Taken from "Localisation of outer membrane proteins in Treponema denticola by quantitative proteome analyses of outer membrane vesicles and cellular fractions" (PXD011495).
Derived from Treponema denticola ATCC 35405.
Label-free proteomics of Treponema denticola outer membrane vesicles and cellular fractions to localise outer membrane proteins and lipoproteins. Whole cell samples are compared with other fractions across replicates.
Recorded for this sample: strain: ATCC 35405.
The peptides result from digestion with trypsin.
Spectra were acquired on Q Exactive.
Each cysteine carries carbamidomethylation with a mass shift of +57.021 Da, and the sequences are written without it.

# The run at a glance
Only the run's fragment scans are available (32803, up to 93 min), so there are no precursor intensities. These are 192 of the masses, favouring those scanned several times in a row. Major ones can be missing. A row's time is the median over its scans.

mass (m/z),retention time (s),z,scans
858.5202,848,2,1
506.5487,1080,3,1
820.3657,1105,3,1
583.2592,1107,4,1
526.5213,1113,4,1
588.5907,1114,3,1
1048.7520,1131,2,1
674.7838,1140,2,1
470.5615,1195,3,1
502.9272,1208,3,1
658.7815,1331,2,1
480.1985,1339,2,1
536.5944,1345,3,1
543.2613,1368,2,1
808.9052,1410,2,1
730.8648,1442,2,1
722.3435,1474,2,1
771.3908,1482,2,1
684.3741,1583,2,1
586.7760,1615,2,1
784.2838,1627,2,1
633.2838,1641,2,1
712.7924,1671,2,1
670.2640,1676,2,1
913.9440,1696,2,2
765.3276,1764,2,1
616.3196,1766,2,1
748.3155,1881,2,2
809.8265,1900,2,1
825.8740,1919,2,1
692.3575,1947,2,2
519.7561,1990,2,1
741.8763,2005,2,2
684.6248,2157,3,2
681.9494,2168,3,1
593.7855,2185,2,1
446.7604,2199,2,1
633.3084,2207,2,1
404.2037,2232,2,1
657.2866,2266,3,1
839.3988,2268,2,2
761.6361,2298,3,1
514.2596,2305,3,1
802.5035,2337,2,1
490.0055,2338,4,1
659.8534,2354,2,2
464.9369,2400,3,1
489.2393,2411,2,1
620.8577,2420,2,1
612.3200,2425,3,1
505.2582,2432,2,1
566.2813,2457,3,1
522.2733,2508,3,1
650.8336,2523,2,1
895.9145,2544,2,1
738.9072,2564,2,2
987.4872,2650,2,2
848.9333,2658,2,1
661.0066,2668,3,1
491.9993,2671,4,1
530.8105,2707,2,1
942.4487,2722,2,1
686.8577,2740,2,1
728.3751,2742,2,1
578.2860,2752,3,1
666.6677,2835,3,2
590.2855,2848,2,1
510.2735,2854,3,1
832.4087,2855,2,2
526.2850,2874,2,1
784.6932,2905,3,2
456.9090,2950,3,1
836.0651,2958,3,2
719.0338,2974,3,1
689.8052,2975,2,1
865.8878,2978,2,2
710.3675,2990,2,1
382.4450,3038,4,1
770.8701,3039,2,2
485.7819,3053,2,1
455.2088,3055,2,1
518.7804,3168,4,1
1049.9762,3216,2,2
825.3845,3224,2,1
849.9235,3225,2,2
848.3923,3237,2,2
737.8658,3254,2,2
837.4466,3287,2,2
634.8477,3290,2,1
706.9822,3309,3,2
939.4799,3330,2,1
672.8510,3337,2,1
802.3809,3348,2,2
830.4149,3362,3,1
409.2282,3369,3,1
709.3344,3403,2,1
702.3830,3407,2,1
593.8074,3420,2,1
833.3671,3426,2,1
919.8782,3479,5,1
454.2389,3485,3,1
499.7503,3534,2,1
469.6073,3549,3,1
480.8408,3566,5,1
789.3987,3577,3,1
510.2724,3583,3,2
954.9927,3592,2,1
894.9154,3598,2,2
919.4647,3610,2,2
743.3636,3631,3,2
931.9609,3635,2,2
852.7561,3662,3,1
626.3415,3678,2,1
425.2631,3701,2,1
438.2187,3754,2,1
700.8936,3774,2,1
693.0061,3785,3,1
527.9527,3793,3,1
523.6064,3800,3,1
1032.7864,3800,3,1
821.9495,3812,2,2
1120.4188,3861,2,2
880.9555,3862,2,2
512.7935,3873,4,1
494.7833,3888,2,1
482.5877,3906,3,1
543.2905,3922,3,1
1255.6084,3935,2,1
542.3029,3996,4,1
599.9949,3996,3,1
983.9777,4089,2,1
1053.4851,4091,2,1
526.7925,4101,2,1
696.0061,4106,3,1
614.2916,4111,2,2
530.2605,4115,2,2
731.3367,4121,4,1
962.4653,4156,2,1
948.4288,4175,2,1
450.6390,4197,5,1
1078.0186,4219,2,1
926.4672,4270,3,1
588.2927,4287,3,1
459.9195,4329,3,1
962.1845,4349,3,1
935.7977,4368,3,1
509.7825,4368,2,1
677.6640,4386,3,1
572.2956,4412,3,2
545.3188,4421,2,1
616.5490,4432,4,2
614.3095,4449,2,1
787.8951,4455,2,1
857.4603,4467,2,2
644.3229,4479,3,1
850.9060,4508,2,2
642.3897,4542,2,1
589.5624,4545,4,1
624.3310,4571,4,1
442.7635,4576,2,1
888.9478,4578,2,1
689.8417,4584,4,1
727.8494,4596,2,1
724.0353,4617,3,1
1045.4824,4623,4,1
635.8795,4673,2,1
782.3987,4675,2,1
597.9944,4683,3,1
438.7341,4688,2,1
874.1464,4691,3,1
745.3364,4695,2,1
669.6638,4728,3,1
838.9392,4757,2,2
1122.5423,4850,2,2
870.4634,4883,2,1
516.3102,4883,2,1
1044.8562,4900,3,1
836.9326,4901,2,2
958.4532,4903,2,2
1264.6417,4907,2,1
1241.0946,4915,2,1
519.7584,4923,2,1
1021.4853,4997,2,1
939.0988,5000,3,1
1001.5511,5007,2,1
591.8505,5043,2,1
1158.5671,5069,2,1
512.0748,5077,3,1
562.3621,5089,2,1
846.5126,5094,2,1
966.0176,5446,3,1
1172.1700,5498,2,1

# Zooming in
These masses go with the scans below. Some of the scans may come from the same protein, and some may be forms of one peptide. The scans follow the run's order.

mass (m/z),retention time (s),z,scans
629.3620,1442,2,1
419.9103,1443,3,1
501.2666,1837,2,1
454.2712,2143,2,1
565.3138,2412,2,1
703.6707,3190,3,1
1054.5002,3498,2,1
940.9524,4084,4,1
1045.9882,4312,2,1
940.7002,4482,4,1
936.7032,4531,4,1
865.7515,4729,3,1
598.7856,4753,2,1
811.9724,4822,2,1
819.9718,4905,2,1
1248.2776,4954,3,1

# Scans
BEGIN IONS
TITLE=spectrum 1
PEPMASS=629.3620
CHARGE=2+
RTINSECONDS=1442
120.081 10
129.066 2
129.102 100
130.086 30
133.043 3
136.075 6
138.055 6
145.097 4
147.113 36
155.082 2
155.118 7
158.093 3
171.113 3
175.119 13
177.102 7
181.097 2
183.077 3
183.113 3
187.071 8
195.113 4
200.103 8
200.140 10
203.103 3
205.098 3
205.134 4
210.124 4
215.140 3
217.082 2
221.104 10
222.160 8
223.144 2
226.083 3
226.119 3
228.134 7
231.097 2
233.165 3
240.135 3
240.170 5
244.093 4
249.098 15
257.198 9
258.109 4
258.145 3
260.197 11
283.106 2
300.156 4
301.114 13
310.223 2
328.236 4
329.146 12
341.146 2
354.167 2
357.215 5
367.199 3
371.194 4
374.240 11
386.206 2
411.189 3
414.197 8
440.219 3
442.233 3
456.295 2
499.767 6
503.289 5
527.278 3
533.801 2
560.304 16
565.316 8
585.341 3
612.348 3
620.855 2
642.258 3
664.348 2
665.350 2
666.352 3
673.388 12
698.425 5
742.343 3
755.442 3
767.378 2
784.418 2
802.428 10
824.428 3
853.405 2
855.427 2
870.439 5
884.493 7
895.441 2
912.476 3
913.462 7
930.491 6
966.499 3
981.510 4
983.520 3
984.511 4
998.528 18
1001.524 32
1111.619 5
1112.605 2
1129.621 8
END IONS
Proposed peptide: KKAQELGENIK
Confidence: firm, 99%
Other candidates: none
Protein: Aspartate ammonia-lyase, putative (TDE_1993, Q73L72)
Peak assignments:
ion	m/z
y1	147.11
y2	260.20
y3	374.24
y4	503.29
y5	560.30
y6	673.39
y7	802.43
y8	930.49
y9	1001.52
y10	1129.62
y10²⁺	565.32
b2	257.20
b3	328.24
b4	456.30
b5	585.34
b6	698.43
b7	755.44
b8	884.49
b9	998.53
b9²⁺	499.77
b10	1111.62
y1-H2O	129.10
y1-NH3	130.09
y3-NH3	357.22
y7-H2O	784.42
y8-H2O	912.48
y8-NH3	913.46
y9-H2O	983.52
y9-NH3	984.51
y10-NH3	1112.61
b2-NH3	240.17
b3-H2O	310.22
b9-NH3	981.51
p-NH3²⁺	620.86
int LG	171.11
int GE	187.07
int AQ	200.10
int KA	200.14
int EN-H2O	226.08
int NI	228.13
int EN	244.09
int QE	258.11
int GEN-H2O	283.11
int ELG	300.16
int GEN	301.11
int AQE	329.15
int QEL	371.19
int LGEN	414.20
int AQEL	442.23

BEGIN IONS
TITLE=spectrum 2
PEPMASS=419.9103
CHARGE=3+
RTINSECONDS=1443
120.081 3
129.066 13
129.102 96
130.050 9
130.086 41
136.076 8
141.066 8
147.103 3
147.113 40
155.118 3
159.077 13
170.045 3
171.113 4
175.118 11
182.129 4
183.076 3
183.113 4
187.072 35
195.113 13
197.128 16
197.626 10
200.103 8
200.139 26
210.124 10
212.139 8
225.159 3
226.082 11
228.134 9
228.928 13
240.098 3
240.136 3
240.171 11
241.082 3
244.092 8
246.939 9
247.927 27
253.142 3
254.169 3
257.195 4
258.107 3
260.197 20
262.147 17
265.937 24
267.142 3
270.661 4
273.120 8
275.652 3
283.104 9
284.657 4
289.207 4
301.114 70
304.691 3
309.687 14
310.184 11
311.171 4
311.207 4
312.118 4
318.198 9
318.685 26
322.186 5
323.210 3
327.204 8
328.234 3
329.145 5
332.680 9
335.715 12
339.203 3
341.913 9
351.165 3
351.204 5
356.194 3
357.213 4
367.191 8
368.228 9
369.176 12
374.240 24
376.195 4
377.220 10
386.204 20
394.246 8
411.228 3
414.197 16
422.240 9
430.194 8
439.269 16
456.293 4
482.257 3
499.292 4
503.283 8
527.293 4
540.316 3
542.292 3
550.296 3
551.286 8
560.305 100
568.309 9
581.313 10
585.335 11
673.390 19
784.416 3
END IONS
The same neutral mass as scan 1, in a different charge state and at about the same time. The peaks in common include scan 1's b4, b5, y1, y2, y3, y4, y5 and y6.
Proposed peptide: KKAQELGENIK
Confidence: firm, 99%
Other candidates: none
Protein: Aspartate ammonia-lyase, putative (TDE_1993, Q73L72)
Peak assignments:
ion	m/z
y1	147.11
y2	260.20
y3	374.24
y4	503.28
y5	560.31
y6	673.39
b2	257.20
b2²⁺	129.10
b3	328.23
b4	456.29
b5	585.34
y1-NH3	130.09
y3-NH3	357.21
y5-H2O	542.29
y7-H2O	784.42
b2-NH3	240.17
b3-NH3	311.21
b4-NH3	439.27
b5-NH3	568.31
b5-NH3²⁺	284.66
int GEN-H2O	283.10
int GEN	301.11
int AQE	329.15
int LGEN	414.20

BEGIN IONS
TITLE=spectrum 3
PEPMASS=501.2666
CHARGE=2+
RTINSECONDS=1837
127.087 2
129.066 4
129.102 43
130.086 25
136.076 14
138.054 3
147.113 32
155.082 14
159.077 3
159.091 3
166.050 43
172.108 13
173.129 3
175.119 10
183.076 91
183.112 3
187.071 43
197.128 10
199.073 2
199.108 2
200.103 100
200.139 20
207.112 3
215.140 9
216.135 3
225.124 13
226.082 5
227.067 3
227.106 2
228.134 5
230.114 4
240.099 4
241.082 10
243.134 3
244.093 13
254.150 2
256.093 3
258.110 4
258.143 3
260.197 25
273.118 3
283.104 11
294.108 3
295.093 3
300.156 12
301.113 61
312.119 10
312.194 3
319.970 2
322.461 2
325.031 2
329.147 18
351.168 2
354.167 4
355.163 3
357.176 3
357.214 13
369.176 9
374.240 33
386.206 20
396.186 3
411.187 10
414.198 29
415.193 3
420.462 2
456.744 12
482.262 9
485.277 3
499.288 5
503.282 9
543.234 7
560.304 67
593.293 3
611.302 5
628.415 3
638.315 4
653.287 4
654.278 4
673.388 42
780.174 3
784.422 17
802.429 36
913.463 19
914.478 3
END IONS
Against scan 2, this peptide measures about 256.19 Da lighter. Shared peaks include scan 2's y1, y2, y3, y4, y5 and y6. Shifted by that mass: that scan's b4 to 200.10 (b2 here), b5 to 329.15 (b3 here).
Proposed peptide: AQELGENIK
Confidence: firm, 99%
Other candidates: none
Protein: Aspartate ammonia-lyase, putative (TDE_1993, Q73L72)
Peak assignments:
ion	m/z
y1	147.11
y2	260.20
y3	374.24
y4	503.28
y5	560.30
y6	673.39
y7	802.43
b2	200.10
b3	329.15
y1-H2O	129.10
y1-NH3	130.09
y3-NH3	357.21
y4-H2O	485.28
y7-H2O	784.42
y8-NH3	913.46
y8-H2O²⁺	456.74
b2-NH3	183.08
b3-NH3	312.12
a2	172.11
int GE-CO	159.08
int GE	187.07
int NI-CO	200.14
int EL-CO	215.14
int EL-H2O	225.12
int EN-H2O	226.08
int NI	228.13
int QE-CO	230.11
int QE-H2O	240.10
int EL	243.13
int EN	244.09
int QE	258.11
int GEN-H2O	283.10
int ELG	300.16
int GEN	301.11
int ENI	357.18
int LGEN	414.20

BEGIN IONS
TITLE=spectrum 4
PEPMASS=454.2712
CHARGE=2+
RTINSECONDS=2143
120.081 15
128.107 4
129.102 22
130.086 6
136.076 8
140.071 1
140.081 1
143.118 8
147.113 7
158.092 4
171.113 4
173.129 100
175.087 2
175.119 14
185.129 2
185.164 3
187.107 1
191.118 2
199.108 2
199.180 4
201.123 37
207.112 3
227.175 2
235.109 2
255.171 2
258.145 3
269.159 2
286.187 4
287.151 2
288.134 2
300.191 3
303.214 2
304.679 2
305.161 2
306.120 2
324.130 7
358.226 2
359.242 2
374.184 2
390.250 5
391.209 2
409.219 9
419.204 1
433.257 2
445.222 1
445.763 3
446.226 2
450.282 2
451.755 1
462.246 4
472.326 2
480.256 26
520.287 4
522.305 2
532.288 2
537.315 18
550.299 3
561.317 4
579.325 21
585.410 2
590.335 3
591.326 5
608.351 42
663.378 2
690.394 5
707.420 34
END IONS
Proposed peptide: SLVASFRK
Confidence: firm, 99%
Other candidates: none
Protein: Aspartate ammonia-lyase, putative (TDE_1993, Q73L72)
Peak assignments:
ion	m/z
y1	147.11
y2	303.21
y3	450.28
y4	537.32
y4²⁺	269.16
y5	608.35
y5²⁺	304.68
y6	707.42
b2	201.12
b3	300.19
y1-H2O	129.10
y1-NH3	130.09
y2-NH3	286.19
y3-NH3	433.26
y4-NH3	520.29
y5-H2O	590.34
y5-NH3	591.33
y6-NH3	690.39
a2	173.13
p-NH3²⁺	445.76
int VA-CO	143.12
int VA	171.11
int SF-CO	207.11
int SF	235.11
int VAS	258.15
int SFR	391.21
int ASFR	462.25
immonium F	120.08

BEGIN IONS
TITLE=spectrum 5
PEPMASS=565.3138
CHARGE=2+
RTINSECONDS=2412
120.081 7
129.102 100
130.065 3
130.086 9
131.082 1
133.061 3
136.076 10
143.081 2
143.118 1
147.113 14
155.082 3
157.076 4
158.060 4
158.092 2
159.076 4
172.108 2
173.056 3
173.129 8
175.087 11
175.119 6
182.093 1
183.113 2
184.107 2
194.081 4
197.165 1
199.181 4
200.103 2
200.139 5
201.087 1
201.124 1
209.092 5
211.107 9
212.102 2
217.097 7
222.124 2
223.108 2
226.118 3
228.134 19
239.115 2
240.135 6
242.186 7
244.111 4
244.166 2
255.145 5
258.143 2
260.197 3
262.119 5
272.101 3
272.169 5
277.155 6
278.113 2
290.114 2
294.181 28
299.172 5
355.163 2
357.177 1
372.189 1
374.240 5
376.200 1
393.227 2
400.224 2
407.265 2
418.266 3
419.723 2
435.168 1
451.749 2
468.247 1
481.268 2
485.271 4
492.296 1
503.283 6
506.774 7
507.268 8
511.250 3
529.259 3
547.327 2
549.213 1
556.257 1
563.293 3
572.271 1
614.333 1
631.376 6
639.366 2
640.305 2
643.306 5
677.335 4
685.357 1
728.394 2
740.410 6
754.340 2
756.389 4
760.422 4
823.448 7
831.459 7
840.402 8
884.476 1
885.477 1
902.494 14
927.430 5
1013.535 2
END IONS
Against scan 3, the neutral mass is about 128.09 Da heavier. Shared peaks include that scan's y1, y2, y3 and y4.
Proposed peptide: KAQELGENIK
Confidence: fair, 80%
Other candidates: something else, speculative, 20%
Protein: Aspartate ammonia-lyase, putative (TDE_1993, Q73L72), if the peptide is right
Peak assignments:
ion	m/z
y1	147.11
y2	260.20
y3	374.24
y4	503.28
b2	200.14
b7	756.39
y1-H2O	129.10
y1-NH3	130.09
y2-H2O	242.19
y4-H2O	485.27
b2-NH3	183.11
b5-NH3²⁺	277.16
a7	728.39

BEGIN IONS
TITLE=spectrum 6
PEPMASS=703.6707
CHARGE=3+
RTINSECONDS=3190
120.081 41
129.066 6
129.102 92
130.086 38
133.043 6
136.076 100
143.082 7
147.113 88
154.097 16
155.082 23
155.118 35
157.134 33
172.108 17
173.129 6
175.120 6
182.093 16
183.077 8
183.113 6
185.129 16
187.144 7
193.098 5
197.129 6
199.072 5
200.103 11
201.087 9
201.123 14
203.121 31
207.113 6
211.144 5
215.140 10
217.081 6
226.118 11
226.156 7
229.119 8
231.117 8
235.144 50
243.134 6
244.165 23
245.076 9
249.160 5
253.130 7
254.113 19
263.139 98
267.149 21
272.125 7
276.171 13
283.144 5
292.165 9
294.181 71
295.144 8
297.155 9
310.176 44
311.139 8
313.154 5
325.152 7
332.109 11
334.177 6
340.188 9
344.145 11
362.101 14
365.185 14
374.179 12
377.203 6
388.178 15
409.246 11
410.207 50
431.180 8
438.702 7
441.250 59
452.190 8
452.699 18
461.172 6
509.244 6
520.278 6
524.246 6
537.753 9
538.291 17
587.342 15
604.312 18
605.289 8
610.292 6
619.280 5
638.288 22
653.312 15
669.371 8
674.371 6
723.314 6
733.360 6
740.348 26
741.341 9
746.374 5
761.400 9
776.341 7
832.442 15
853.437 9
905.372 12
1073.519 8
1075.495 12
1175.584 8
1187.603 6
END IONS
Proposed peptide: QAAAEANHELGYLSDEVYK at M+1
Confidence: firm, 99%
Other candidates: none
Protein: Aspartate ammonia-lyase, putative (TDE_1993, Q73L72)
Peak assignments:
ion	m/z
y1	147.11
y2	310.18
y3	409.25
y4	538.29
y5	653.31
y6	740.35
y7	853.44
y9	1073.52
b2	200.10
y1-H2O	129.10
y1-NH3	130.09
y2-H2O	292.17
y4-H2O	520.28
y6-NH3	723.31
b2-H2O	182.09
b2-NH3	183.08
b3-H2O	253.13
b3-NH3	254.11
b4-NH3	325.15
b6-H2O	524.25
b7-H2O	638.29
b8-NH3	776.34
b8-H2O²⁺	388.18
b9-NH3	905.37
b9-H2O²⁺	452.70
b10-H2O²⁺	509.24
b11-NH3	1075.50
b11-H2O²⁺	537.75
b12-H2O²⁺	619.28
a2	172.11
int AAE	272.13
int SDE	332.11
int LGY	334.18
int DEV	344.15
int SDEV	431.18
int EANH	452.19
immonium Y	136.08

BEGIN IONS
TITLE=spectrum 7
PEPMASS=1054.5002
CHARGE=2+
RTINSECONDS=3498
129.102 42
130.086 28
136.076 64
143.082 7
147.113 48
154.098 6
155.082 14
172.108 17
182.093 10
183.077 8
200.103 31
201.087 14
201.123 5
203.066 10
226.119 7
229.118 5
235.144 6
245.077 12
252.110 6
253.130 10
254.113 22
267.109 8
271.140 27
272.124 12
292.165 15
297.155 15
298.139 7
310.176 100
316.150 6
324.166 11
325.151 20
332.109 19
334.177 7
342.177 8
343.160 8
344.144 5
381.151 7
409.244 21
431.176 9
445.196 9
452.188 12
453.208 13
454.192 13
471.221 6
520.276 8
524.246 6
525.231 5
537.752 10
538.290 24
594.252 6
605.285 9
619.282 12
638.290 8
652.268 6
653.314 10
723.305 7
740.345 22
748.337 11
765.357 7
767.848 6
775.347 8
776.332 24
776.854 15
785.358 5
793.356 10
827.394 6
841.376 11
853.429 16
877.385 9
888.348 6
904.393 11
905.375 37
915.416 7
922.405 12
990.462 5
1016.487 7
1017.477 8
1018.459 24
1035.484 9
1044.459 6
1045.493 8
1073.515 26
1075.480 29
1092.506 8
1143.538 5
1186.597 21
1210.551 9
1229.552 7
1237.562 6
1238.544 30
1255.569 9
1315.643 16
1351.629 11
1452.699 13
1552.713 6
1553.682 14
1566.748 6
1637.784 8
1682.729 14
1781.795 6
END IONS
Proposed peptide: QAAAEANHELGYLSDEVYK
Confidence: firm, 99%
Other candidates: none
Protein: Aspartate ammonia-lyase, putative (TDE_1993, Q73L72)
Peak assignments:
ion	m/z
y1	147.11
y2	310.18
y3	409.24
y4	538.29
y5	653.31
y6	740.35
y7	853.43
y8	1016.49
y9	1073.52
y10	1186.60
y11	1315.64
y12	1452.70
y13	1566.75
y14	1637.78
y18²⁺	990.46
b2	200.10
b3	271.14
b4	342.18
b5	471.22
b8	793.36
b9	922.41
b10	1035.48
b11	1092.51
b12	1255.57
y1-H2O	129.10
y1-NH3	130.09
y2-H2O	292.17
y4-H2O	520.28
b2-H2O	182.09
b2-NH3	183.08
b3-H2O	253.13
b3-NH3	254.11
b4-H2O	324.17
b4-NH3	325.15
b5-H2O	453.21
b5-NH3	454.19
b6-H2O	524.25
b6-NH3	525.23
b7-H2O	638.29
b8-H2O	775.35
b8-NH3	776.33
b9-H2O	904.39
b9-NH3	905.38
b10-H2O	1017.48
b10-NH3	1018.46
b11-NH3	1075.48
b11-H2O²⁺	537.75
b12-H2O	1237.56
b12-NH3	1238.54
b12-H2O²⁺	619.28
b13-NH3	1351.63
b15-H2O	1552.71
b15-NH3	1553.68
b15-H2O²⁺	776.85
b16-NH3	1682.73
b16-H2O²⁺	841.38
b17-NH3	1781.80
a2	172.11
p-H2O²⁺	1045.49
int AA	143.08
int AE	201.09
int LS	201.12
int SD	203.07
int EV	229.12
int DE	245.08
int NH	252.11
int HE	267.11
int AAE	272.12
int LSD-H2O	298.14
int LSD	316.15
int SDE	332.11
int LGY	334.18
int AAAE	343.16
int DEV	344.14
int NHE	381.15
int SDEV	431.18
int LSDE	445.20
int EANH	452.19
immonium Y	136.08

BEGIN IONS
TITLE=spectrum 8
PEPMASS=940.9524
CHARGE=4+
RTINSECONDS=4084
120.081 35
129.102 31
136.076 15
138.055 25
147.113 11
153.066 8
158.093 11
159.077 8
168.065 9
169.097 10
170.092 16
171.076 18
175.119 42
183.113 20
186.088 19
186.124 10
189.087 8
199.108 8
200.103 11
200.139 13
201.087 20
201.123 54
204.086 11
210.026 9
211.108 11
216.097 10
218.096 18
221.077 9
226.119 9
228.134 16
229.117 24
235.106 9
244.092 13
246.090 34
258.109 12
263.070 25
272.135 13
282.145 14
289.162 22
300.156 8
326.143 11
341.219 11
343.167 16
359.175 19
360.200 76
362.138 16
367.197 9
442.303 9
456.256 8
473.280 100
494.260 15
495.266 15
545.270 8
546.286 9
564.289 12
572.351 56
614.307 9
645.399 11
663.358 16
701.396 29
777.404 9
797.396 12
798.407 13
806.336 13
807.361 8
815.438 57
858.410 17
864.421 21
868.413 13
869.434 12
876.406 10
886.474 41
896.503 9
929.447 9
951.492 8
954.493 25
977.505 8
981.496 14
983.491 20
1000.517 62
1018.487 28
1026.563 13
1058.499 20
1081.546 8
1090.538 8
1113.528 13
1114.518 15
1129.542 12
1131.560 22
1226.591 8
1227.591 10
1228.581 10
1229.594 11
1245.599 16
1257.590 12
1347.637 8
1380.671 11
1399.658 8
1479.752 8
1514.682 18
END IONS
Proposed peptide: EVAEGKFDKEFVVDM(ox)IQGGAGTSTNMNANEVIANR at M+3
Confidence: good, 85%
Other candidates: something else, speculative, 15%
Protein: Aspartate ammonia-lyase, putative (TDE_1993, Q73L72)
Peak assignments:
ion	m/z
y1	175.12
y2	289.16
y3	360.20
y4	473.28
y5	572.35
y6	701.40
y7	815.44
y8	886.47
y9	1000.52
y10	1131.56
y11	1245.60
b2	229.12
b3	300.16
b8	876.41
b14²⁺	797.40
y1-NH3	158.09
y2-NH3	272.14
y4-NH3	456.26
y7-NH3	798.41
y9-NH3	983.49
y11-H2O	1227.59
y11-NH3	1228.58
b2-H2O	211.11
b3-H2O	282.15
a2	201.12
int GT	159.08
int TS-H2O	171.08
int QG	186.09
int GK	186.12
int TS	189.09
int AE	201.09
int TN	216.10
int NM-CO	218.10
int NE	244.09
int NM	246.09
int AEG	258.11
int DM(ox)	263.07
int VDM(ox)	362.14
immonium F	120.08
y11-NH3 isotope	1229.59

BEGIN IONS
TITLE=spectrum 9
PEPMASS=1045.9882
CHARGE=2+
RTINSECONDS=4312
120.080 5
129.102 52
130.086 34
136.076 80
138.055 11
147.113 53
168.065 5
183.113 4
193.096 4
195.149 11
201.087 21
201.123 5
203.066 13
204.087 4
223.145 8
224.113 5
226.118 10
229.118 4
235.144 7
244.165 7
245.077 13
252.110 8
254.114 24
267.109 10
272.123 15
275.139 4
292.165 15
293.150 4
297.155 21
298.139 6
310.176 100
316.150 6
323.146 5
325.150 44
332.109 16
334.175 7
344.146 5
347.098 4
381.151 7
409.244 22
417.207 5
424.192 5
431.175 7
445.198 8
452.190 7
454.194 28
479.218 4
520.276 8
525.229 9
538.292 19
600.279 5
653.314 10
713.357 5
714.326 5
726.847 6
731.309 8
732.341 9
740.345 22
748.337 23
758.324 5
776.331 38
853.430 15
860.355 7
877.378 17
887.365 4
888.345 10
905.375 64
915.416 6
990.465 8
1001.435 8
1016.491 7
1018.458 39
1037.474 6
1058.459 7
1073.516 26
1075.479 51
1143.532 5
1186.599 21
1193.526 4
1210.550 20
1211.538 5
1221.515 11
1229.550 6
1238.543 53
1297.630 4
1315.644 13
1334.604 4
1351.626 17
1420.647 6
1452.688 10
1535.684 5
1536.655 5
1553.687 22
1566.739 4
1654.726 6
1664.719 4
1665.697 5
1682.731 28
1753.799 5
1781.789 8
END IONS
Relative to scan 7, the neutral mass is about 17.02 Da lighter. The peaks in common include that scan's y7, y8, y9, y10, y11, y12, y13 and y18²⁺. Shifted by that mass: that scan's b3 to 254.11, b4 to 325.15, b5 to 454.19, b8 to 776.33, b9 to 905.38.
Proposed peptide: (pyro)-QAAAEANHELGYLSDEVYK
Confidence: firm, 99%
Other candidates: none
Protein: Aspartate ammonia-lyase, putative (TDE_1993, Q73L72)
Peak assignments:
ion	m/z
y1	147.11
y2	310.18
y3	409.24
y4	538.29
y5	653.31
y6	740.35
y7	853.43
y8	1016.49
y9	1073.52
y10	1186.60
y11	1315.64
y12	1452.69
y12²⁺	726.85
y13	1566.74
y18²⁺	990.47
b3	254.11
b4	325.15
b5	454.19
b6	525.23
b8	776.33
b9	905.38
b10	1018.46
b11	1075.48
b12	1238.54
b13	1351.63
b15	1553.69
b16	1682.73
b17	1781.79
y1-H2O	129.10
y1-NH3	130.09
y2-H2O	292.17
y2-NH3	293.15
y4-H2O	520.28
y11-H2O	1297.63
b8-H2O	758.32
b9-H2O	887.37
b9-NH3	888.35
b10-NH3	1001.44
b11-NH3	1058.46
b12-NH3	1221.52
b13-NH3	1334.60
b14-H2O	1420.65
b15-H2O	1535.68
b15-NH3	1536.66
b16-H2O	1664.72
b16-NH3	1665.70
a3	226.12
a4	297.16
a8	748.34
a9	877.38
a12	1210.55
a16	1654.73
a17	1753.80
p-NH3²⁺	1037.47
int LS-H2O	183.11
int AE	201.09
int LS	201.12
int SD	203.07
int NH-CO	224.11
int EV	229.12
int DE	245.08
int NH	252.11
int HE	267.11
int AAE	272.12
int LSD-H2O	298.14
int LSD	316.15
int ANH	323.15
int SDE	332.11
int LGY	334.18
int DEV	344.15
int NHE	381.15
int SDEV	431.18
int EANH	452.19
immonium Y	136.08

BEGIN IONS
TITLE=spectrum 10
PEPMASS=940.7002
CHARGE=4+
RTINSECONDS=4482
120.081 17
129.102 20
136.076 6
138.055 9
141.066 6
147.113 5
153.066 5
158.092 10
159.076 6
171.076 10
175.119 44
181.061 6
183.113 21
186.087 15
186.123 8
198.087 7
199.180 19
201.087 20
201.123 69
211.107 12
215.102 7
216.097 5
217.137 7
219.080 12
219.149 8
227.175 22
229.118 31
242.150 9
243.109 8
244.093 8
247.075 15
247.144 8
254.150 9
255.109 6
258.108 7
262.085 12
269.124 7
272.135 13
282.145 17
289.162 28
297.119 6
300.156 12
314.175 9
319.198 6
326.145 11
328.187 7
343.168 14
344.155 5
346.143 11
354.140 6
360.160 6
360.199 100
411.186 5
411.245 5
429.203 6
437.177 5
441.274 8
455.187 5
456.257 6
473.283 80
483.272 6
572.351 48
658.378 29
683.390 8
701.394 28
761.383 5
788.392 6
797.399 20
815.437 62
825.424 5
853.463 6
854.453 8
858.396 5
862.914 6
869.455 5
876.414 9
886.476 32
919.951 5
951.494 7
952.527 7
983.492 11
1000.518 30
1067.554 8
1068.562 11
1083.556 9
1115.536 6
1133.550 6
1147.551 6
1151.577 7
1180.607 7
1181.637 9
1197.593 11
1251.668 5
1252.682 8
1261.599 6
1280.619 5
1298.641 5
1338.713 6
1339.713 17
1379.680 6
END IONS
Proposed peptide: EVAEGKFDKEFVVDMIQGGAGTSTNM(ox)NANEVIANR at M+2
Confidence: good, 85%
Other candidates: EVAEGKFDKEFVVDMIQ(deam)GGAGTSTNM(ox)NANEVIANR at M+1, speculative, 10%
The 1 Da shift has two readings: isotope or deamidation.
Protein: Aspartate ammonia-lyase, putative (TDE_1993, Q73L72)
Peak assignments (first sequence):
ion	m/z
y1	175.12
y2	289.16
y3	360.20
y4	473.28
y5	572.35
y6	701.39
y7	815.44
y8	886.48
y9	1000.52
y10	1147.55
y11	1261.60
b2	229.12
b3	300.16
b4	429.20
b7	761.38
b8	876.41
b10	1133.55
b11	1280.62
b12	1379.68
b14²⁺	797.40
b15²⁺	862.91
b17²⁺	983.49
y1-NH3	158.09
y2-NH3	272.14
y3-NH3	343.17
y4-NH3	456.26
y6-H2O	683.39
y8-NH3	869.46
y10-CH4SO	1083.56
y11-CH4SO	1197.59
y12-CH4SO	1298.64
b2-H2O	211.11
b3-H2O	282.15
b4-H2O	411.19
b8-H2O	858.40
b10-H2O	1115.54
b14-H2O²⁺	788.39
a2	201.12
int GT-H2O	141.07
int GT	159.08
int QG	186.09
int GK	186.12
int TN-H2O	198.09
int AE	201.09
int VD	215.10
int TN	216.10
int DM-CO	219.08
int FV-CO	219.15
int IQ	242.15
int QGG	243.11
int NE	244.09
int DM	247.08
int FV	247.14
int AEG	258.11
int NM(ox)	262.09
int VDM	346.14
int DMI	360.16
immonium F	120.08

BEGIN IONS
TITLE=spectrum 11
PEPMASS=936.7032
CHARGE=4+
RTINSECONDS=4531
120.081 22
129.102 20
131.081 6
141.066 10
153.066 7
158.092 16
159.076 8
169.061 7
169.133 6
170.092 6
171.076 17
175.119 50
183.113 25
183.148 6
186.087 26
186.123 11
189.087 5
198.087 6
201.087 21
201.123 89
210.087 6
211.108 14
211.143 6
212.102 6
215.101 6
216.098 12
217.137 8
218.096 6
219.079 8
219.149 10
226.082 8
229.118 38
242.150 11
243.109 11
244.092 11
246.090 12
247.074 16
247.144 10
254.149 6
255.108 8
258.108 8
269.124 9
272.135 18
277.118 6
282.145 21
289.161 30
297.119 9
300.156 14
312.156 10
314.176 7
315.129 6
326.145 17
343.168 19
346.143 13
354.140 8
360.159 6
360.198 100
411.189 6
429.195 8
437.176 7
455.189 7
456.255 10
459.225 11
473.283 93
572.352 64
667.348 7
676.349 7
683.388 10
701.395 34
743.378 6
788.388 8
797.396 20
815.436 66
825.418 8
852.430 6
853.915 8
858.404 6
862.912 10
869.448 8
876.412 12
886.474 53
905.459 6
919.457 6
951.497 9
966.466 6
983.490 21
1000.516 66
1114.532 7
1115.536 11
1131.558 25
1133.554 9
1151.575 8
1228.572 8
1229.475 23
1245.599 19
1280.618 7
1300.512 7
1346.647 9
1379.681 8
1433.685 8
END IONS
Proposed peptide: EVAEGKFDKEFVVDMIQGGAGTSTNMNANEVIANR at M+2
Confidence: firm, 98%
Other candidates: none
Protein: Aspartate ammonia-lyase, putative (TDE_1993, Q73L72)
Peak assignments:
ion	m/z
y1	175.12
y2	289.16
y3	360.20
y4	473.28
y5	572.35
y6	701.40
y7	815.44
y8	886.47
y9	1000.52
y10	1131.56
y11	1245.60
y12	1346.65
y13	1433.69
b2	229.12
b3	300.16
b4	429.20
b8	876.41
b10	1133.55
b11	1280.62
b12	1379.68
b14²⁺	797.40
b15²⁺	862.91
b16²⁺	919.46
b17²⁺	983.49
y1-NH3	158.09
y2-NH3	272.14
y3-NH3	343.17
y4-NH3	456.26
y6-H2O	683.39
y8-NH3	869.45
y10-NH3	1114.53
y11-NH3	1228.57
b2-H2O	211.11
b3-H2O	282.15
b4-H2O	411.19
b7-H2O	743.38
b8-H2O	858.40
b10-H2O	1115.54
b14-H2O²⁺	788.39
b15-H2O²⁺	853.92
a2	201.12
int GT-CO	131.08
int GT-H2O	141.07
int GT	159.08
int TS-H2O	171.08
int QG	186.09
int GK	186.12
int TS	189.09
int TN-H2O	198.09
int AE	201.09
int VD	215.10
int TN	216.10
int NM-CO	218.10
int DM-CO	219.08
int FV-CO	219.15
int NE-H2O	226.08
int IQ	242.15
int QGG	243.11
int NE	244.09
int NM	246.09
int DM	247.07
int FV	247.14
int AEG	258.11
int EF	277.12
int ANE-H2O	297.12
int ANE	315.13
int VDM	346.14
int DMI	360.16
int VDMI	459.23
immonium F	120.08

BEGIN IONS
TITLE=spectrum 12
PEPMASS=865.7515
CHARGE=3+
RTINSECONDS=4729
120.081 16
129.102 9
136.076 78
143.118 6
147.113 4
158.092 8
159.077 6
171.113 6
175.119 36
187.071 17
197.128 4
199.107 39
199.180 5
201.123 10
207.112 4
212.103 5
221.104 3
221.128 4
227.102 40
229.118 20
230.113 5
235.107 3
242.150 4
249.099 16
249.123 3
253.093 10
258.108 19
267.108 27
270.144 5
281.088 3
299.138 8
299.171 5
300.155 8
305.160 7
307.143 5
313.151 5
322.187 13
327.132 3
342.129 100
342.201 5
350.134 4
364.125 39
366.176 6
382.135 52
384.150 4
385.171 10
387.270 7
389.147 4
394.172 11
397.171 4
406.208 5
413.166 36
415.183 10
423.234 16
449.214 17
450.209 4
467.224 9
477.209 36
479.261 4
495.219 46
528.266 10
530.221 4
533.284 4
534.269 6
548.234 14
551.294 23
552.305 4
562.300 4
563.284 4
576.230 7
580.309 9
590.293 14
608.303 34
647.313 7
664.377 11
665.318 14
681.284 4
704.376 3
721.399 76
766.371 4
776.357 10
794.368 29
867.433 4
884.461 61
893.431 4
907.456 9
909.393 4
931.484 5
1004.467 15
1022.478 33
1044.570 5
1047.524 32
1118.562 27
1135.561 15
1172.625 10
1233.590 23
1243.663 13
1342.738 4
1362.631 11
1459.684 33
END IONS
Proposed peptide: EHDLLGELDIPEDAYYGIQTFR at M+1
Confidence: firm, 99%
Other candidates: none
Protein: Aspartate ammonia-lyase, putative (TDE_1993, Q73L72)
Peak assignments:
ion	m/z
y1	175.12
y2	322.19
y3	423.23
y4	551.29
y5	664.38
y6	721.40
y7	884.46
y8	1047.52
y9	1118.56
y10	1233.59
y11	1362.63
y12	1459.68
b2	267.11
b3	382.14
b4	495.22
b5	608.30
b6	665.32
b7	794.37
b8	907.46
b9	1022.48
b10	1135.56
y1-NH3	158.09
y2-NH3	305.16
y3-NH3	406.21
y4-H2O	533.28
y4-NH3	534.27
y6-NH3	704.38
y7-NH3	867.43
b2-H2O	249.10
b3-H2O	364.13
b4-H2O	477.21
b5-H2O	590.29
b6-H2O	647.31
b7-H2O	776.36
b9-H2O	1004.47
a4	467.22
a5	580.31
a7	766.37
int LG-CO	143.12
int GE-CO	159.08
int LG	171.11
int GE	187.07
int PE-CO	199.11
int DL-CO	201.12
int AY-CO	207.11
int QT-H2O	212.10
int TF-CO	221.13
int PE	227.10
int DL	229.12
int QT	230.11
int AY	235.11
int IQ	242.15
int TF	249.12
int HD	253.09
int YY-CO	299.14
int GIQ	299.17
int LGE	300.16
int YY	327.13
int PED	342.13
int DLL	342.20
int DAY	350.13
int HDL	366.18
int PEDA	413.17
int GELD	415.18
int HDLL	479.26
int PEDAY	576.23
immonium F	120.08
immonium Y	136.08

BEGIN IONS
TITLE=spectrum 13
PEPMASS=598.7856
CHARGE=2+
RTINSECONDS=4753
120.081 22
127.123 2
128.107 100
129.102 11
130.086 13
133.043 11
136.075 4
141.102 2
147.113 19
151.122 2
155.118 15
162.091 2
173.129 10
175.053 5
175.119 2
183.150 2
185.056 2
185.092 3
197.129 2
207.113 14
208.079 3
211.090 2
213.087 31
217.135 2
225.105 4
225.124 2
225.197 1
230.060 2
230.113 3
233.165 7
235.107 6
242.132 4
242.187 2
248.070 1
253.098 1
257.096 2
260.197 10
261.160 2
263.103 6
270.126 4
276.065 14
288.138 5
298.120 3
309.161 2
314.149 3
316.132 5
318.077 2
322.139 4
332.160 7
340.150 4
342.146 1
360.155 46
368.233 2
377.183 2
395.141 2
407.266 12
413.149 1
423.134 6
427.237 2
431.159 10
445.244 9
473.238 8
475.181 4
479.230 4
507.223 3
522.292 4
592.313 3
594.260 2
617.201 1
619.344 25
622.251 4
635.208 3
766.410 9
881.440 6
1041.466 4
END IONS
Proposed peptide: (ac)-LCDFPDFIK
Confidence: good, 90%
Other candidates: none
Protein: Aspartate ammonia-lyase, putative (TDE_1993, Q73L72)
Peak assignments:
ion	m/z
y1	147.11
y2	260.20
y3	407.27
y4	522.29
y5	619.34
y6	766.41
y7	881.44
y8	1041.47
b2	316.13
b3	431.16
y1-H2O	129.10
y1-NH3	130.09
y2-H2O	242.19
b2-H2O	298.12
b3-H2O	413.15
a1	128.11
a2	288.14
int PD-CO	185.09
int PD	213.09
int FI-CO	233.17
int DF-CO	235.11
int CD-CO	248.07
int FI	261.16
int DF	263.10
int CD	276.07
int DFP	360.16
int CDF	423.13
int PDFI	473.24
int DFPD	475.18
int FPDF	507.22
immonium F	120.08
immonium C(cam)	133.04

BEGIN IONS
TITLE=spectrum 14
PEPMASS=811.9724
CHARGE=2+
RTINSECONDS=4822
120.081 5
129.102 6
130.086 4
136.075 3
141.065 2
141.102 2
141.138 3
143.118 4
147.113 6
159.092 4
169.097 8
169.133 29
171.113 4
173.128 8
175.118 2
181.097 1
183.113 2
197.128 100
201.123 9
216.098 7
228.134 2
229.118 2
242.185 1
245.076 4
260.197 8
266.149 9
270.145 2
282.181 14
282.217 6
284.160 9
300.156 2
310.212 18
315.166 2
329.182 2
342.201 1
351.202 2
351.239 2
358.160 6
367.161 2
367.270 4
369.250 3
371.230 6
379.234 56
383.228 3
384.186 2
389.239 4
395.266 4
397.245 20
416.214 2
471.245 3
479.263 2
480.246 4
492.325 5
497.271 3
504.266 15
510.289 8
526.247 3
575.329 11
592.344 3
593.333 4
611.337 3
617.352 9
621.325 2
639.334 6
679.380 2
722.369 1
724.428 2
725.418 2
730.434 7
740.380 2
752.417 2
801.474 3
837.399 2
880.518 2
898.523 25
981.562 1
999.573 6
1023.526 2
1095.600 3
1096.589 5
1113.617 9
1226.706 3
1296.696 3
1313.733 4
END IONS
Proposed peptide: (+26)-LGISLNTPALIDELK
Confidence: good, 90%
Other candidates: none
Protein: Aspartate ammonia-lyase, putative (TDE_1993, Q73L72)
Peak assignments:
ion	m/z
y1	147.11
y2	260.20
y3	389.24
y4	504.27
y5	617.35
y6	730.43
y7	801.47
y8	898.52
y9	999.57
y10	1113.62
y11	1226.71
y12	1313.73
b2	197.13
b3	310.21
b4	397.25
b7	725.42
y1-H2O	129.10
y1-NH3	130.09
y2-H2O	242.19
y3-H2O	371.23
y8-H2O	880.52
y9-H2O	981.56
y10-H2O	1095.60
y10-NH3	1096.59
y12-NH3	1296.70
b4-H2O	379.23
a2	169.13
a3	282.22
a4	369.25
int PA-CO	141.10
int GI-CO	143.12
int PA	169.10
int GI	171.11
int IS-CO	173.13
int IS-H2O	183.11
int IS	201.12
int NT	216.10
int LN	228.13
int ID	229.12
int DE	245.08
int TPA	270.15
int PAL	282.18
int SLN	315.17
int LNT	329.18
int LID	342.20
int IDE	358.16
int TPAL	383.23
int NTPA	384.19
int PALI	395.27
int SLNT	416.21
int LIDE	471.25
int PALID	510.29
int PALIDE	639.33

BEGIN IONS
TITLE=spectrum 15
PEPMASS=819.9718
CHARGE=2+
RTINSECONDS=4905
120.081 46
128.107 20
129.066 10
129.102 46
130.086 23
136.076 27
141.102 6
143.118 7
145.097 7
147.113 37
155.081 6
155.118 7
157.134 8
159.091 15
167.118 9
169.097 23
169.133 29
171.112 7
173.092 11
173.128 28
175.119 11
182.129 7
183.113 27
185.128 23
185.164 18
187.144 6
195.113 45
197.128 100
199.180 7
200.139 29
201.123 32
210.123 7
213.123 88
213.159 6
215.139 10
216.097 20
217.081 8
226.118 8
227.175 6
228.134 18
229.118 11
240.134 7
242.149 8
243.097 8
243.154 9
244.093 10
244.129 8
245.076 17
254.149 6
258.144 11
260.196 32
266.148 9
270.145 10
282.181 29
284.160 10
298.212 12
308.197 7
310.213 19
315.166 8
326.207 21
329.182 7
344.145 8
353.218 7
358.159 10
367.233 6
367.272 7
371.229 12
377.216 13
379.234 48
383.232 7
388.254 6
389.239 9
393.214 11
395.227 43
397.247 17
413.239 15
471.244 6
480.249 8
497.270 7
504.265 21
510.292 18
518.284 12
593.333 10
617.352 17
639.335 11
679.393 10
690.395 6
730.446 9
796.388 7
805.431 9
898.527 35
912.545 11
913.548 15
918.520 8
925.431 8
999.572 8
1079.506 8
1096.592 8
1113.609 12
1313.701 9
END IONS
Compared with scan 14, this peptide measures about 16.00 Da heavier. The peaks in common include that scan's y1, y2, y3, y4, y5, y8, y9 and y10. Moved by the same mass: scan 14's b2 to 213.12, b3 to 326.21, b4 to 413.24.
Proposed peptide: (ac)-LGISLNTPALIDELK
Confidence: good, 90%
Other candidates: none
Protein: Aspartate ammonia-lyase, putative (TDE_1993, Q73L72)
Peak assignments:
ion	m/z
y1	147.11
y2	260.20
y3	389.24
y4	504.27
y5	617.35
y8	898.53
y9	999.57
y10	1113.61
b2	213.12
b3	326.21
b4	413.24
y1-H2O	129.10
y1-NH3	130.09
y3-H2O	371.23
y10-NH3	1096.59
b2-H2O	195.11
b3-H2O	308.20
b4-H2O	395.23
a1	128.11
a2	185.13
a3	298.21
int GIS-H2O	240.13
int GIS	258.14
int TPA	270.15
int PAL	282.18
int SLN	315.17
int LNT	329.18
int IDE	358.16
int LIDE	471.24
int PALID	510.29
int PALIDE	639.34

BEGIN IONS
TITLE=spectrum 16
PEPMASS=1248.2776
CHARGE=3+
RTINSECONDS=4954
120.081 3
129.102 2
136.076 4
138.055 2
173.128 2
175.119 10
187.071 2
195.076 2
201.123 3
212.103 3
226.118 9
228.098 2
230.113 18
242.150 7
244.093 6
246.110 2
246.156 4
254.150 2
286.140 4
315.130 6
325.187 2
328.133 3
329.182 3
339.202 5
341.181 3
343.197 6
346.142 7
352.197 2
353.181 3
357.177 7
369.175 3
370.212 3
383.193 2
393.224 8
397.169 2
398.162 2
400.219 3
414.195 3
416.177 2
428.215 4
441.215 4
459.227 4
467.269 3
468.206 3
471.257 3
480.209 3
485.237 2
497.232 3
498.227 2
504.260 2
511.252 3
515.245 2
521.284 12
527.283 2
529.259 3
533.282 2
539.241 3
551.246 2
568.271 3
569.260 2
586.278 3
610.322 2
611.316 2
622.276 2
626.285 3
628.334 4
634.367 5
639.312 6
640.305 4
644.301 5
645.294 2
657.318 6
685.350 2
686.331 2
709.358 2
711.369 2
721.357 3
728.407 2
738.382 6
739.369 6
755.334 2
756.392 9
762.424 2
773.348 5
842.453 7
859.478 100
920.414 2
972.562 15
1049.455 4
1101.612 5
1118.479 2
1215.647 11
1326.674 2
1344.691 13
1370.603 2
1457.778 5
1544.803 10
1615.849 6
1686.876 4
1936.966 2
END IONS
Proposed peptide: TQLQDAVPM(ox)TLGQEFESYAASLENEIPQIQFAR at M+2
Confidence: firm, 98%
Other candidates: none
Protein: Aspartate ammonia-lyase, putative (TDE_1993, Q73L72)
Peak assignments:
ion	m/z
y1	175.12
y2	246.16
y3	393.22
y4	521.28
y5	634.37
y6	762.42
y7	859.48
y8	972.56
y9	1101.61
y10	1215.65
y11	1344.69
y12	1457.78
y13	1544.80
y14	1615.85
y15	1686.88
y17	1936.97
b2	230.11
b3	343.20
b4	471.26
b5	586.28
b6	657.32
b7	756.39
y4-NH3	504.26
y7-NH3	842.45
y11-H2O	1326.67
b2-H2O	212.10
b3-H2O	325.19
b5-H2O	568.27
b5-NH3	569.26
b6-H2O	639.31
b7-H2O	738.38
b7-NH3	739.37
int SL-CO	173.13
int DA	187.07
int SL	201.12
int PQ	226.12
int QL	242.15
int QD	244.09
int DAV	286.14
int QDA	315.13
int PM(ox)T-H2O	328.13
int IPQ	339.20
int PM(ox)T	346.14
int LQD	357.18
int DAVP	383.19
int TLGQ	400.22
int QDAV	414.20
int LQDA	428.22
int PM(ox)TL	459.23
int QLQD	485.24
immonium F	120.08
immonium Y	136.08

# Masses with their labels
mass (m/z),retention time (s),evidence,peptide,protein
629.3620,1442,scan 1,KKAQELGENIK,"Aspartate ammonia-lyase, putative (Q73L72)"
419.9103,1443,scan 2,KKAQELGENIK,"Aspartate ammonia-lyase, putative (Q73L72)"
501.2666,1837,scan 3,AQELGENIK,"Aspartate ammonia-lyase, putative (Q73L72)"
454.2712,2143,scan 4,SLVASFRK,"Aspartate ammonia-lyase, putative (Q73L72)"
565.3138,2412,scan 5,KAQELGENIK (uncertain),"Aspartate ammonia-lyase, putative (Q73L72), if the peptide is right"
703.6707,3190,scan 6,QAAAEANHELGYLSDEVYK at M+1,"Aspartate ammonia-lyase, putative (Q73L72)"
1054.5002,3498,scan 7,QAAAEANHELGYLSDEVYK,"Aspartate ammonia-lyase, putative (Q73L72)"
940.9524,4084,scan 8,EVAEGKFDKEFVVDM(ox)IQGGAGTSTNMNANEVIANR at M+3,"Aspartate ammonia-lyase, putative (Q73L72)"
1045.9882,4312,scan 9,(pyro)-QAAAEANHELGYLSDEVYK,"Aspartate ammonia-lyase, putative (Q73L72)"
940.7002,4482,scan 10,EVAEGKFDKEFVVDMIQGGAGTSTNM(ox)NANEVIANR at M+2,"Aspartate ammonia-lyase, putative (Q73L72)"
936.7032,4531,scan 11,EVAEGKFDKEFVVDMIQGGAGTSTNMNANEVIANR at M+2,"Aspartate ammonia-lyase, putative (Q73L72)"
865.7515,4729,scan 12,EHDLLGELDIPEDAYYGIQTFR at M+1,"Aspartate ammonia-lyase, putative (Q73L72)"
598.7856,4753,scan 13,(ac)-LCDFPDFIK,"Aspartate ammonia-lyase, putative (Q73L72)"
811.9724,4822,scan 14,(+26)-LGISLNTPALIDELK,"Aspartate ammonia-lyase, putative (Q73L72)"
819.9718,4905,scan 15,(ac)-LGISLNTPALIDELK,"Aspartate ammonia-lyase, putative (Q73L72)"
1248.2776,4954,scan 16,TQLQDAVPM(ox)TLGQEFESYAASLENEIPQIQFAR at M+2,"Aspartate ammonia-lyase, putative (Q73L72)"

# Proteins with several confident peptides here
- Scans 1, 2, 3, 4, 6, 7, 8, 9, 10, 11, 12, 13, 14, 15 and 16: 9 peptides of Aspartate ammonia-lyase, putative (TDE_1993, Q73L72). These scans cover residues 4-25, 37-45, 52-70, 78-112, 149-181 and 185-217 of its 463 residues. Scan 5 may belong here too.